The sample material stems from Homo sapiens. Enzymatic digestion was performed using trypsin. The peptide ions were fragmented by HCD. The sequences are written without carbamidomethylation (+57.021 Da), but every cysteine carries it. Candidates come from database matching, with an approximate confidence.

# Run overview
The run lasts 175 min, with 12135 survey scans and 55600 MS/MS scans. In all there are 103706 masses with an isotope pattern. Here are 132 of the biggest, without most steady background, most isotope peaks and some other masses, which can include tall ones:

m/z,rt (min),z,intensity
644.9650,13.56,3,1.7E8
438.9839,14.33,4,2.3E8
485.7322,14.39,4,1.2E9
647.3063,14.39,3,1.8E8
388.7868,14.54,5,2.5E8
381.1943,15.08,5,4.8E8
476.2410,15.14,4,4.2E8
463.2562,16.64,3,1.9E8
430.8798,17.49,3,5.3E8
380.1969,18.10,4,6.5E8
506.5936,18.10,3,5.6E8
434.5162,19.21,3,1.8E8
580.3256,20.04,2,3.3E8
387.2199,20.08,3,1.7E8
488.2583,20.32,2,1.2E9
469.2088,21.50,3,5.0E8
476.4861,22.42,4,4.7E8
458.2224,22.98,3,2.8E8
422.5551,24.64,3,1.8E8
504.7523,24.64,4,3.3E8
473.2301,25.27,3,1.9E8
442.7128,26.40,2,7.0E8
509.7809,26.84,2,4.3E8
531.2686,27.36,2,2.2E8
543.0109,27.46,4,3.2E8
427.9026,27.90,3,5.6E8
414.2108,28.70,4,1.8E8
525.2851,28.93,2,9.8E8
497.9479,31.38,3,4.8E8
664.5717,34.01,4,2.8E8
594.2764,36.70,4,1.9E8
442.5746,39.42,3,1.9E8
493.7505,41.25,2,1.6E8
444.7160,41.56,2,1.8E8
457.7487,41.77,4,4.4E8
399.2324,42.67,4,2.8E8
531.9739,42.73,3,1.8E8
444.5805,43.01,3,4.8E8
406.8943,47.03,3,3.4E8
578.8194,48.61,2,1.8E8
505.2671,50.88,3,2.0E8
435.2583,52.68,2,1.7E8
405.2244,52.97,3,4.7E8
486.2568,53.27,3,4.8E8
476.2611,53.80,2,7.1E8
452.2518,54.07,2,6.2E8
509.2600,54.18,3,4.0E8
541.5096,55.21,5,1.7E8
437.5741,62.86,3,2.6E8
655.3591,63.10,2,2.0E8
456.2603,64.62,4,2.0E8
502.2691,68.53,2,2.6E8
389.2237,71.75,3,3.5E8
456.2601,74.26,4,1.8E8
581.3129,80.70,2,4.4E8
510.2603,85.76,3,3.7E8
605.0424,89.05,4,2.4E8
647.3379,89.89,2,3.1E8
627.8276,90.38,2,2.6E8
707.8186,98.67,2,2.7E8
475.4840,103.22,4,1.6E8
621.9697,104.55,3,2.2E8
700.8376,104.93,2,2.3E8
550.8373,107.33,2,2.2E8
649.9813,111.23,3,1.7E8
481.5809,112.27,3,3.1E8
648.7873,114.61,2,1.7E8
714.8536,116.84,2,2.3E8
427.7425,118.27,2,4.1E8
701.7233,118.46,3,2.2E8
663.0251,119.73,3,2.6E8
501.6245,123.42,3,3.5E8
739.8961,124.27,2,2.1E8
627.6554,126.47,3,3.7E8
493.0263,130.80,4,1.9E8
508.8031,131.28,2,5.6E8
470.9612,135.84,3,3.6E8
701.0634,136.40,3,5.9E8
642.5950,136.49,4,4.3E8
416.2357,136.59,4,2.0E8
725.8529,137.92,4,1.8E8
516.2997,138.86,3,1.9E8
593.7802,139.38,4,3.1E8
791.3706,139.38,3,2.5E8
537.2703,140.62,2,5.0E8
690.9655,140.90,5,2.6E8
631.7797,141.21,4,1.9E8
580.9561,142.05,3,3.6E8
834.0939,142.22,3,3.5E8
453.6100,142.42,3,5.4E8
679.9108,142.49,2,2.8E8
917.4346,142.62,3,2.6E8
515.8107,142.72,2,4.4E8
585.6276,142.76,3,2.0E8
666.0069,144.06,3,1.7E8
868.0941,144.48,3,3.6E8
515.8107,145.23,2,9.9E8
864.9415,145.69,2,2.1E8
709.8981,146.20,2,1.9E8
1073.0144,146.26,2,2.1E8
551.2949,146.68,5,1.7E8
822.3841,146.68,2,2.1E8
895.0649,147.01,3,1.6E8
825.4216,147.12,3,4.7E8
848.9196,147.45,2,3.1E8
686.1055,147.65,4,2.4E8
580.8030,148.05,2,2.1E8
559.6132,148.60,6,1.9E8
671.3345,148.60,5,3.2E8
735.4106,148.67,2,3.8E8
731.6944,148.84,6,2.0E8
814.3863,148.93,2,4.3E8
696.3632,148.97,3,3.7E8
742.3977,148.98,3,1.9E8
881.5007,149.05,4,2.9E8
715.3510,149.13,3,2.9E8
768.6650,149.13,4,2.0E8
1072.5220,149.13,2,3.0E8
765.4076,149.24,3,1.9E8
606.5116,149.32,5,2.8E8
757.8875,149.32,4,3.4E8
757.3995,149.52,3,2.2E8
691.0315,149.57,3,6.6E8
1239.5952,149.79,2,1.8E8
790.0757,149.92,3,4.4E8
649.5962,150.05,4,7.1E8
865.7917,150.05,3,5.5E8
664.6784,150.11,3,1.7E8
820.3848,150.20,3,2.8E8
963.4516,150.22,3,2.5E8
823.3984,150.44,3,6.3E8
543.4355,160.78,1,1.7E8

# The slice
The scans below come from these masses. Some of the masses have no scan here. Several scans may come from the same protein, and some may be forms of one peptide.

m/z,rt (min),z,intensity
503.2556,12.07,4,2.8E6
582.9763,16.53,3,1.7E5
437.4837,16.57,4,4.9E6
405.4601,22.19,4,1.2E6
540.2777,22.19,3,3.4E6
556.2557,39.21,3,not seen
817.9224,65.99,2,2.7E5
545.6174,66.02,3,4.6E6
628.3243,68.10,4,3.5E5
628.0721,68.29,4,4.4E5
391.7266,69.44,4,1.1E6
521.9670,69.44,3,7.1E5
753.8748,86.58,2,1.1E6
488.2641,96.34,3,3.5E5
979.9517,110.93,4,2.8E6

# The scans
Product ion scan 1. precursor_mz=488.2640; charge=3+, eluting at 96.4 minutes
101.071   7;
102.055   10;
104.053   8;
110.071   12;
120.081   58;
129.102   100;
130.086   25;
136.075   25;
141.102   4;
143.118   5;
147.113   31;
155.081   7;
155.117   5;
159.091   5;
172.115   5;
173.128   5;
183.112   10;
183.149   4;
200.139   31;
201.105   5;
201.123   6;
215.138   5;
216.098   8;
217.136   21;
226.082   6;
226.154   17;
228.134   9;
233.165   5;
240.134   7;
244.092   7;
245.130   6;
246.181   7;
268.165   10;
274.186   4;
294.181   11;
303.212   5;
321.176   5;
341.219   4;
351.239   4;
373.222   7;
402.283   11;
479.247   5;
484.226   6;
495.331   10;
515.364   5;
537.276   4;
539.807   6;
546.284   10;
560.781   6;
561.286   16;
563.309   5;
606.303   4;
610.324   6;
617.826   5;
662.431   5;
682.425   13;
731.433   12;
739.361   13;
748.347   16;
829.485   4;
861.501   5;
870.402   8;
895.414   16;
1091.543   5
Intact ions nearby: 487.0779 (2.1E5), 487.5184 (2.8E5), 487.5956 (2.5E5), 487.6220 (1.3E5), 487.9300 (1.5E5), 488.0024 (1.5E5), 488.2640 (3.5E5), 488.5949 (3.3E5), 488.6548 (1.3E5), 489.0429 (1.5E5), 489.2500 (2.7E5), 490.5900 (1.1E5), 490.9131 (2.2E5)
Ions assigned:
y1: 147.113
y3: 321.176
y7: 748.347
y8: 895.414
y10^2: 560.781
b2: 228.134
b3: 341.219
y1-18: 129.102
y1-17: 130.086
a2: 200.139
internal-PKF: 373.222
immonium Q: 101.071
immonium F: 120.081
y10^2+i: 561.286
Likeliest peptide: NLLPKFPSDQSSK isolated at M+2 (high)
From: Transcription factor HIVEP2 (HIVEP2, P31629)

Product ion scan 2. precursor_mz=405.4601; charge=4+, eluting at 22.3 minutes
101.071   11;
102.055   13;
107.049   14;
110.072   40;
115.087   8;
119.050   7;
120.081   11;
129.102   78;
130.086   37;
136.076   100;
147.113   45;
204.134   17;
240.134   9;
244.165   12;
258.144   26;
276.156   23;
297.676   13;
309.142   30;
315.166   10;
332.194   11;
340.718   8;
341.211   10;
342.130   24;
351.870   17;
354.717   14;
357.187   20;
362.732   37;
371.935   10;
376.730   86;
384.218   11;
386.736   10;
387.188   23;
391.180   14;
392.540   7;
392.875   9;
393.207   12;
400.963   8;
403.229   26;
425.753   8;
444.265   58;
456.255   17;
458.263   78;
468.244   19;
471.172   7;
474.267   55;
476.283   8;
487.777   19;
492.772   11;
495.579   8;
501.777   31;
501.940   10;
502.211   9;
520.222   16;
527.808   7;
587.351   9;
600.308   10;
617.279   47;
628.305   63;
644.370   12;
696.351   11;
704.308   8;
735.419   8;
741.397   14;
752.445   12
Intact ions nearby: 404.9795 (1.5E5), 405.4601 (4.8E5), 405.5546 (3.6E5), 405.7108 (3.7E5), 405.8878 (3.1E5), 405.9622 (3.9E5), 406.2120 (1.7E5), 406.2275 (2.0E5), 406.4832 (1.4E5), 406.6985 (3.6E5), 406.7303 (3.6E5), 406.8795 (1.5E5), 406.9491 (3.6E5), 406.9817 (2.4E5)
Ions assigned:
y1: 147.113
y2: 276.156
y3: 391.180
y4: 520.222
y5: 617.279
y5^2: 309.142
y6: 704.308
b6^2: 341.211
b7: 752.445
b7^2: 376.730
b8^2: 458.263
b9^2: 501.777
y1-18: 129.102
y1-17: 130.086
y2-18: 258.144
y4-18: 502.211
b7-17: 735.419
b9-18^2: 492.772
internal-PED: 342.130
internal-PEDE: 471.172
immonium E: 102.055
immonium Y: 136.076
Likeliest peptide: RPRAVTAYSPEDEK (high)
From: Uncharacterized protein KIAA0513 (KIAA0513, O60268)

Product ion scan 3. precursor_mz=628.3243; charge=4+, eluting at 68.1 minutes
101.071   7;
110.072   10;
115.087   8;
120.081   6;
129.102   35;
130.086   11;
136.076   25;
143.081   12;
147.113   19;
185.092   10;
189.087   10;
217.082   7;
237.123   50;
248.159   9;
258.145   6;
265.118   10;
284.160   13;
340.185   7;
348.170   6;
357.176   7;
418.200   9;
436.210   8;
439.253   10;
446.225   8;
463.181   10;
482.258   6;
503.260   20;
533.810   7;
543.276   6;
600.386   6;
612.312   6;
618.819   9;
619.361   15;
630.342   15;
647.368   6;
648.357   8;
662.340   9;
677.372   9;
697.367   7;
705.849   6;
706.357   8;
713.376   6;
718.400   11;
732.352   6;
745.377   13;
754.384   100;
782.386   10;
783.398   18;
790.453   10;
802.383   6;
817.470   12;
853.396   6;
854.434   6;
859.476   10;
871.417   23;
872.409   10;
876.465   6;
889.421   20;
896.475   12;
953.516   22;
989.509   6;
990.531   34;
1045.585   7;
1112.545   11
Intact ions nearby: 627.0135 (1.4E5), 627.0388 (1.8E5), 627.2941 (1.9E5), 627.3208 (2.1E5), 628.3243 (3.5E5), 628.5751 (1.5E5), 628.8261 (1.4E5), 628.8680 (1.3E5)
Ions assigned:
y1: 147.113
y5: 630.342
y7: 859.476
y9: 1045.585
y11^2: 662.340
y12^2: 705.849
y13^2: 754.384
y13^3: 503.260
y15^2: 854.434
b2: 258.145
b4: 446.225
b5: 543.276
b8: 802.383
b9: 889.421
b21^3: 745.377
y1-18: 129.102
y1-17: 130.086
b7-18^2: 357.176
b9-18: 871.417
b9-17: 872.409
b9-18^2: 436.210
internal-PS: 185.092
internal-ST: 189.087
internal-ES: 217.082
internal-PSYD: 463.181
immonium Y: 136.076
Likeliest peptide: KESTPSTASLPSYDSVTKPEKEK isolated at M+1 (high)
From: Sodium channel protein type 8 subunit alpha (SCN8A, Q9UQD0)

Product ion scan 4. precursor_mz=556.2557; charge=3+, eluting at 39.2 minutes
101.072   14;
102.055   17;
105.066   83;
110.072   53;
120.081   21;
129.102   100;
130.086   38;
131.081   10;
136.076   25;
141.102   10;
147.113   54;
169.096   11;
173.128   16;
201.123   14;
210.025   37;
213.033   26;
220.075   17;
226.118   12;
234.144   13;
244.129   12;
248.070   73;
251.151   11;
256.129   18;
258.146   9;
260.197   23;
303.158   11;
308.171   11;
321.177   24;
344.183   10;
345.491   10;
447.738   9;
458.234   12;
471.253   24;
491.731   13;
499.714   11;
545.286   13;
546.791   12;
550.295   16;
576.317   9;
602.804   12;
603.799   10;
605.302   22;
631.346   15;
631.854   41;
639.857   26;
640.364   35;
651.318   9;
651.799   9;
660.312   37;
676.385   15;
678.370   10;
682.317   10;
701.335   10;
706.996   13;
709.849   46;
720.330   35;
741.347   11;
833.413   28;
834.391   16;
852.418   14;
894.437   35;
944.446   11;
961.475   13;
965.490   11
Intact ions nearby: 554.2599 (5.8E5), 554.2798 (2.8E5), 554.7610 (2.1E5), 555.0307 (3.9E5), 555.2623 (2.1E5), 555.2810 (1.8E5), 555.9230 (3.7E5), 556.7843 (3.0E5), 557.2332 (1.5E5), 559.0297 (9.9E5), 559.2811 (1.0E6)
Ions assigned:
y1: 147.113
y2: 234.144
y3: 321.177
y4: 458.234
y5: 605.302
y5^2: 303.158
y6: 720.330
y7: 833.413
y8: 961.475
y9^2: 545.286
y10^2: 602.804
y11^2: 660.312
y12^2: 709.849
b2: 248.070
y1-18: 129.102
y1-17: 130.086
y8-17: 944.446
y11-18^2: 651.318
y11-17^2: 651.799
y12-17^2: 701.335
a2: 220.075
internal-DK: 244.129
immonium Q: 101.072
immonium H: 110.072
immonium F: 120.081
Likeliest peptide: SCVDDKQLDFHSSK isolated at M+1 (high)
From: Transcription factor HIVEP2 (HIVEP2, P31629)

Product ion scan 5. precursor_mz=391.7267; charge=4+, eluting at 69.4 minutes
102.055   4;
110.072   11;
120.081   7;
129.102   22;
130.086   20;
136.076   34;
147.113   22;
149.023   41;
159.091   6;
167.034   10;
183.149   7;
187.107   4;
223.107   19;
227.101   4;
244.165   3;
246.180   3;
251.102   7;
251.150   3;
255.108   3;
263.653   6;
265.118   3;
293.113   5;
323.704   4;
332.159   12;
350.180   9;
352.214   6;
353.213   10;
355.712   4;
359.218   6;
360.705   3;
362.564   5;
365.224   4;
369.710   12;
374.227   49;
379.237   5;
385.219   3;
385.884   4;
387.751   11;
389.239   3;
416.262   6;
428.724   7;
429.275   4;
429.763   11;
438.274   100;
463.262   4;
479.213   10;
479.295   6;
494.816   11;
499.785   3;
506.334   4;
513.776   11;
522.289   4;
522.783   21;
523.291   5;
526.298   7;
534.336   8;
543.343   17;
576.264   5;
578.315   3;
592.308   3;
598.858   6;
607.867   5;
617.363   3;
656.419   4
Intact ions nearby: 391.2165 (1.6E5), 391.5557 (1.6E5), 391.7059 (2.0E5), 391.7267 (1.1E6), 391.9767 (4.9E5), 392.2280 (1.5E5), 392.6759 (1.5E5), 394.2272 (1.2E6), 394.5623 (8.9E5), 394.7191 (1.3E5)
Ions assigned:
y1: 147.113
y6^2: 387.751
y7^2: 438.274
y8^2: 494.816
y9^2: 543.343
y9^3: 362.564
y10^2: 607.867
b2: 187.107
b4: 479.213
b5: 576.264
y1-18: 129.102
y1-17: 130.086
y5-17: 656.419
y6-17^2: 379.237
y7-17^2: 429.763
y9-18^2: 534.336
y10-18^2: 598.858
b3-18: 332.159
internal-SY-28: 223.107
internal-EP: 227.101
internal-SY: 251.102
internal-YE-28: 265.118
internal-YE: 293.113
immonium E: 102.055
immonium Y: 136.076
Likeliest peptide: VSYEPITTTLRRK (high)
From: Sodium channel protein type 8 subunit alpha (SCN8A, Q9UQD0)

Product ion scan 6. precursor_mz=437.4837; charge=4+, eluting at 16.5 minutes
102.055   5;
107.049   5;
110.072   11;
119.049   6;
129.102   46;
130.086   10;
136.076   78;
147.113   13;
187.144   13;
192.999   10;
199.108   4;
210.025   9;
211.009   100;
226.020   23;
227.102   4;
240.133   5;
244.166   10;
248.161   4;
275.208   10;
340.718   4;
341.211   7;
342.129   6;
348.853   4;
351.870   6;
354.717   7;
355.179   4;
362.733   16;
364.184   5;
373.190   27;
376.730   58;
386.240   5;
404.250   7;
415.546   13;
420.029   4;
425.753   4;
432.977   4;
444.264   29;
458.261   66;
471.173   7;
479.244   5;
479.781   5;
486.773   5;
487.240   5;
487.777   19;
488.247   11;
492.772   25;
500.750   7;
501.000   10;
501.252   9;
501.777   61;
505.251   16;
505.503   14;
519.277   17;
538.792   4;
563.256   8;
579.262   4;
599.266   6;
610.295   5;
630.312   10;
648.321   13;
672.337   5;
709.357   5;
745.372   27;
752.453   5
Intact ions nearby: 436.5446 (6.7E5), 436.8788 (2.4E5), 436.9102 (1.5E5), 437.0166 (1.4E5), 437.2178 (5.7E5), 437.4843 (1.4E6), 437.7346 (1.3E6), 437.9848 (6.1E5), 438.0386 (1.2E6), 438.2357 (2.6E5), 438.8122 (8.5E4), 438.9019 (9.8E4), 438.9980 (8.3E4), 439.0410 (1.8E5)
Against scan 2, this peptide measures about 128.09 Da heavier. The peaks in common include scan 2's b6^2, b7, b7^2, b8^2, b9^2 and y1. Moved by the same mass, divided by the ion's charge: that scan's y2 to 404.250 (y3 here), y3 to 519.277 (y4 here), y4 to 648.321 (y5 here), y5 to 745.372 (y6 here), y5^2 to 373.190 (y6^2 here).
Ions assigned:
y1: 147.113
y2: 275.208
y3: 404.250
y4: 519.277
y5: 648.321
y6: 745.372
y6^2: 373.190
b6^2: 341.211
b7: 752.453
b7^2: 376.730
b8^2: 458.261
b9^2: 501.777
b12^2: 672.337
y1-18: 129.102
y1-17: 130.086
y3-18: 386.240
y5-18: 630.312
y6-18^2: 364.184
b9-18^2: 492.772
precursor-18^4: 432.977
internal-PE-28: 199.108
internal-PE: 227.102
internal-PED: 342.129
internal-PEDE: 471.173
internal-PEDEK: 599.266
immonium E: 102.055
immonium Y: 136.076
Likeliest peptide: RPRAVTAYSPEDEKK (high)
From: Uncharacterized protein KIAA0513 (KIAA0513, O60268)

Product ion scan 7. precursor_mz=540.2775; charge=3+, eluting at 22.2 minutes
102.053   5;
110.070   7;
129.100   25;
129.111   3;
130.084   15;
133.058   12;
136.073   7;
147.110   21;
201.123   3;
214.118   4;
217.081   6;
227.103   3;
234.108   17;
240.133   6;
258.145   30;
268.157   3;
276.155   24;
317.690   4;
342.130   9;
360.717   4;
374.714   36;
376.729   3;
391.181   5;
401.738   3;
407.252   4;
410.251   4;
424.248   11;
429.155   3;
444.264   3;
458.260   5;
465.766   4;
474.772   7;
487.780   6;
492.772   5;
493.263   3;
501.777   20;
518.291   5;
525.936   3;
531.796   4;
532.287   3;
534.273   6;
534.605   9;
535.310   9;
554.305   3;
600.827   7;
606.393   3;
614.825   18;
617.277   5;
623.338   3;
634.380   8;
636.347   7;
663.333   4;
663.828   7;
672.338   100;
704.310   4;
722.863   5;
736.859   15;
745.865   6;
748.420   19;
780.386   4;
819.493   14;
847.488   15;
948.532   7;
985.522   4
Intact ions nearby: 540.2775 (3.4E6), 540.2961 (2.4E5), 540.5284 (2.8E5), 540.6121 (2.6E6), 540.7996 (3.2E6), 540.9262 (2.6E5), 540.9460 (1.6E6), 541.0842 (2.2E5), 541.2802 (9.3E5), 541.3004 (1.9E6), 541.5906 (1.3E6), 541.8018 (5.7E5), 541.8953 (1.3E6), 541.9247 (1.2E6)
Same neutral mass as scan 2, at another charge and at about the same time. The peaks in common include scan 2's b7^2, b8^2, b9^2, y1, y2, y3, y5 and y6.
Ions assigned:
y1: 147.110
y2: 276.155
y3: 391.181
y5: 617.277
y6: 704.310
b7^2: 376.729
b8^2: 458.260
b9^2: 501.777
b11^2: 614.825
b12^2: 672.338
b13^2: 736.859
y1-17: 130.084
y2-18: 258.145
y13-18^2: 722.863
b9-17: 985.522
b9-18^2: 492.772
b9-17^2: 493.263
b12-18^2: 663.333
b12-17^2: 663.828
precursor-18^3: 534.273
precursor-17^3: 534.605
internal-VT: 201.123
internal-PE: 227.103
internal-PED: 342.130
immonium E: 102.053
immonium Y: 136.073
Likeliest peptide: RPRAVTAYSPEDEK (fairly high)
From: Uncharacterized protein KIAA0513 (KIAA0513, O60268)

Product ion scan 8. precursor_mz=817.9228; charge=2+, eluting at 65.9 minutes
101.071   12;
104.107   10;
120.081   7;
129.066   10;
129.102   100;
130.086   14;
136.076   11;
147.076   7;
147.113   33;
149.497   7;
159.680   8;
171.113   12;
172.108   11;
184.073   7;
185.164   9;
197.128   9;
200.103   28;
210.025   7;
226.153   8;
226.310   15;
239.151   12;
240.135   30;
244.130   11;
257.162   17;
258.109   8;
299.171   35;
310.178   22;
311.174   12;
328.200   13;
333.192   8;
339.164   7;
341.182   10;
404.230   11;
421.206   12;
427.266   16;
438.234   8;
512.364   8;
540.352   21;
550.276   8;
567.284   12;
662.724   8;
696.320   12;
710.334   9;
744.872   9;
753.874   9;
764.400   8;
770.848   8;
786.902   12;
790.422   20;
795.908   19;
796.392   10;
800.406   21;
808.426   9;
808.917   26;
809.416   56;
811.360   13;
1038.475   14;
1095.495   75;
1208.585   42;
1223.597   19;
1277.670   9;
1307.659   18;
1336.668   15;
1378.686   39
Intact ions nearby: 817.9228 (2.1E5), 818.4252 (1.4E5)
Ions assigned:
y1: 147.113
y2: 310.178
y3: 438.234
y4: 567.284
y5: 696.320
y6: 811.360
y8: 1038.475
y9: 1095.495
y10: 1208.585
y11: 1307.659
y12: 1378.686
y13^2: 753.874
b2: 257.162
b3: 328.200
b4: 427.266
b5: 540.352
b13^2: 744.872
y1-18: 129.102
y1-17: 130.086
y3-17: 421.206
b2-18: 239.151
b2-17: 240.135
b3-17: 311.174
precursor-18^2: 808.917
precursor-17^2: 809.416
internal-AV: 171.113
internal-QA-28: 172.108
internal-QA: 200.103
internal-EQ: 258.109
internal-QAV: 299.171
immonium Q: 101.071
immonium Y: 136.076
Likeliest peptide: KQAVIGNLDEEQYK (high)
From: Uncharacterized protein KIAA0513 (KIAA0513, O60268)

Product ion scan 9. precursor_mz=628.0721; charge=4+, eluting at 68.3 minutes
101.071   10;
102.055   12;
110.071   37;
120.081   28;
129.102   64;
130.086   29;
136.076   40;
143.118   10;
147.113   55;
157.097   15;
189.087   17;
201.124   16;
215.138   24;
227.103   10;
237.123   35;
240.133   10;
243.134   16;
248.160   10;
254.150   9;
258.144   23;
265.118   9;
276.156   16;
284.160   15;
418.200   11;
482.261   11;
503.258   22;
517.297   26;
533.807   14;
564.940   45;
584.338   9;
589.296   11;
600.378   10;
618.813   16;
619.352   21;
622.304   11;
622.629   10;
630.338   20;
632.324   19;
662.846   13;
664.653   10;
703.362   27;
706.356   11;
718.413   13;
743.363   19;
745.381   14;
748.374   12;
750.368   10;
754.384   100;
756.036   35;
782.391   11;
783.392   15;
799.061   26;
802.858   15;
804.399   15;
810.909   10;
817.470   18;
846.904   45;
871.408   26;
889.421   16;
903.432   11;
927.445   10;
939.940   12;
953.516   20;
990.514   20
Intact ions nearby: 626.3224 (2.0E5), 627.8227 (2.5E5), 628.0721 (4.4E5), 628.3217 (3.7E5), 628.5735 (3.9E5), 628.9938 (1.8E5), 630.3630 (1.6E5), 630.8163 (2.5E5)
Ions assigned:
y1: 147.113
y2: 276.156
y5: 630.338
y13^2: 754.384
y13^3: 503.258
b2: 258.144
b9: 889.421
b21^3: 745.381
y1-18: 129.102
y1-17: 130.086
b2-18: 240.133
b9-18: 871.408
immonium E: 102.055
immonium Y: 136.076
Likeliest peptide: KESTPSTASLPSYDSVTKPEKEK (fairly high)
From: Sodium channel protein type 8 subunit alpha (SCN8A, Q9UQD0)
Probably mixed in: IETQRDIHQRANDDLADAGLEK (4+, m/z 627.82): b2 243.134, y5 517.297, y6 632.324, y7 703.362, b6 743.363

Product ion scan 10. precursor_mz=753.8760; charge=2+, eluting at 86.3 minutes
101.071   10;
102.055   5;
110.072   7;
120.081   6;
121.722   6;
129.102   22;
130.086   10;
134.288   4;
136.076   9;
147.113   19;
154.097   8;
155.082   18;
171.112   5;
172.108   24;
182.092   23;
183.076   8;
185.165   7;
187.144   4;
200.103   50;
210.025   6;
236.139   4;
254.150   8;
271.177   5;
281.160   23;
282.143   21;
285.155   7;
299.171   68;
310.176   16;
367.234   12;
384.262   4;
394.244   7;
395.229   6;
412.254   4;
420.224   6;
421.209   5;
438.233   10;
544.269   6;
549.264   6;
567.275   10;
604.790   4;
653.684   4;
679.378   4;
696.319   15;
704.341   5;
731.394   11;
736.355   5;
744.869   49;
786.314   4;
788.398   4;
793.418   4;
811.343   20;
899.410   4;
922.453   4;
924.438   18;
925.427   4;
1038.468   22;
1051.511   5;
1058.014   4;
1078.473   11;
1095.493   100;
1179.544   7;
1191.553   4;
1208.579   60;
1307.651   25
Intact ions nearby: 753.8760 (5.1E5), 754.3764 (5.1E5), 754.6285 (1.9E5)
Compared with scan 8, this peptide measures about 128.09 Da lighter. Recurring here: that scan's y3, y4, y5, y6, y8, y9, y10 and y11. Moved by the same mass: scan 8's b3 to 200.103 (b2 here), b4 to 299.171 (b3 here), b5 to 412.254 (b4 here).
Ions assigned:
y1: 147.113
y2: 310.176
y3: 438.233
y4: 567.275
y5: 696.319
y6: 811.343
y7: 924.438
y8: 1038.468
y9: 1095.493
y10: 1208.579
y10^2: 604.790
y11: 1307.651
b2: 200.103
b3: 299.171
b4: 412.254
y1-18: 129.102
y1-17: 130.086
y3-18: 420.224
y3-17: 421.209
y4-18: 549.264
y9-17: 1078.473
y10-17: 1191.553
b2-18: 182.092
b2-17: 183.076
b3-18: 281.160
b3-17: 282.143
b4-18: 394.244
b4-17: 395.229
b7-17: 679.378
b8-18: 793.418
b9-18: 922.453
b10-18: 1051.511
a1: 101.071
a2: 172.108
a3: 271.177
a4: 384.262
precursor-18^2: 744.869
internal-AV: 171.112
internal-IGN: 285.155
immonium E: 102.055
immonium Y: 136.076
Likeliest peptide: QAVIGNLDEEQYK (high)
From: Uncharacterized protein KIAA0513 (KIAA0513, O60268)

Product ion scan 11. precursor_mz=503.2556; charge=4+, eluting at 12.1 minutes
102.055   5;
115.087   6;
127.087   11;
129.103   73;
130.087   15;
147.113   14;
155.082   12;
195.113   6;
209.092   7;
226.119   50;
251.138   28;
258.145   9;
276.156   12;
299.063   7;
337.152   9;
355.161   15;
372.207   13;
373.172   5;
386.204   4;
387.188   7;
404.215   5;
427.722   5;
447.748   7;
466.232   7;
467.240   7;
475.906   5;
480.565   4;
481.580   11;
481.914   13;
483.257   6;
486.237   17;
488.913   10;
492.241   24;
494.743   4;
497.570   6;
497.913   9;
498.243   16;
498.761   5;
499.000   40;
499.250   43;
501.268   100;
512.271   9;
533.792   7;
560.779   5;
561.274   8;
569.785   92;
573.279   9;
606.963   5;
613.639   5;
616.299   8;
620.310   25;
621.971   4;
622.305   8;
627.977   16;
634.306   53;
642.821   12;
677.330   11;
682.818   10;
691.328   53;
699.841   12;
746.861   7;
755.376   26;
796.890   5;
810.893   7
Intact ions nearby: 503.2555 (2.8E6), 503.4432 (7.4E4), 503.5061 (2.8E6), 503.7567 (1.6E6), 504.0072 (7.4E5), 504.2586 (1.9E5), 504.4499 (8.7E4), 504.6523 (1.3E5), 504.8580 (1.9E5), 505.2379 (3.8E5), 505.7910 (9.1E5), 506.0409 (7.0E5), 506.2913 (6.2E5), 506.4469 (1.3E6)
Ions assigned:
y1: 147.113
y2: 276.156
y3: 404.215
y4: 501.268
y4^2: 251.138
y6^2: 372.207
b2: 155.082
b8^2: 447.748
b9^2: 512.271
b10^2: 569.785
b11^2: 634.306
b12^2: 691.328
b13^2: 755.376
b16^3: 621.971
y1-18: 129.103
y1-17: 130.087
y2-18: 258.145
y3-18: 386.204
y3-17: 387.188
y4-18: 483.257
y7-18^2: 427.722
b10-18^2: 560.779
b10-17^2: 561.274
b12-17^2: 682.818
b13-17^2: 746.861
a2: 127.087
precursor-17^4: 499.000
internal-PQ: 226.119
internal-PQE-18: 337.152
internal-PQE: 355.161
immonium E: 102.055
precursor-17^4+i: 499.250
b16^3+i: 622.305
Likeliest peptide: GPLARRNEEDENKPQEK (high)
From: Uncharacterized protein KIAA0513 (KIAA0513, O60268)

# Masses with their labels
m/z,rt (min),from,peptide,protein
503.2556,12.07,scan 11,GPLARRNEEDENKPQEK,KIAA0513
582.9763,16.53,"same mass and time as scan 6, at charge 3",RPRAVTAYSPEDEKK,KIAA0513
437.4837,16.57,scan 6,RPRAVTAYSPEDEKK,KIAA0513
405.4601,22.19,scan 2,RPRAVTAYSPEDEK,KIAA0513
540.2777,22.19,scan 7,RPRAVTAYSPEDEK,KIAA0513
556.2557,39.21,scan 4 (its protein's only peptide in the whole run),SCVDDKQLDFHSSK isolated at M+1,HIVEP2 (rests on one peptide)
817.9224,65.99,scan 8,KQAVIGNLDEEQYK,KIAA0513
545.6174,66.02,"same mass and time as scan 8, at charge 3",KQAVIGNLDEEQYK,KIAA0513
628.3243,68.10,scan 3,KESTPSTASLPSYDSVTKPEKEK isolated at M+1,SCN8A
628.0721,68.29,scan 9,KESTPSTASLPSYDSVTKPEKEK,SCN8A
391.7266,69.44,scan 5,VSYEPITTTLRRK,SCN8A
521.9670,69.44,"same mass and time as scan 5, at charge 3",VSYEPITTTLRRK,SCN8A
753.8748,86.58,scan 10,QAVIGNLDEEQYK,KIAA0513
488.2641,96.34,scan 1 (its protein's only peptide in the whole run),NLLPKFPSDQSSK isolated at M+2,HIVEP2 (rests on one peptide)
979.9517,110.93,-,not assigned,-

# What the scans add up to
- Scans 1 and 4: 2 peptides of Transcription factor HIVEP2 (HIVEP2, P31629). These scans cover residues 1292-1304 and 2413-2426 of its 2446 residues.
- Scans 2, 6, 7, 8, 10 and 11: 5 peptides of Uncharacterized protein KIAA0513 (KIAA0513, O60268). These scans cover residues 254-285 and 386-399 of its 411 residues.
- Scans 3, 5 and 9: 2 peptides of Sodium channel protein type 8 subunit alpha (SCN8A, Q9UQD0). These scans cover residues 1881-1893 and 1935-1957 of its 1980 residues.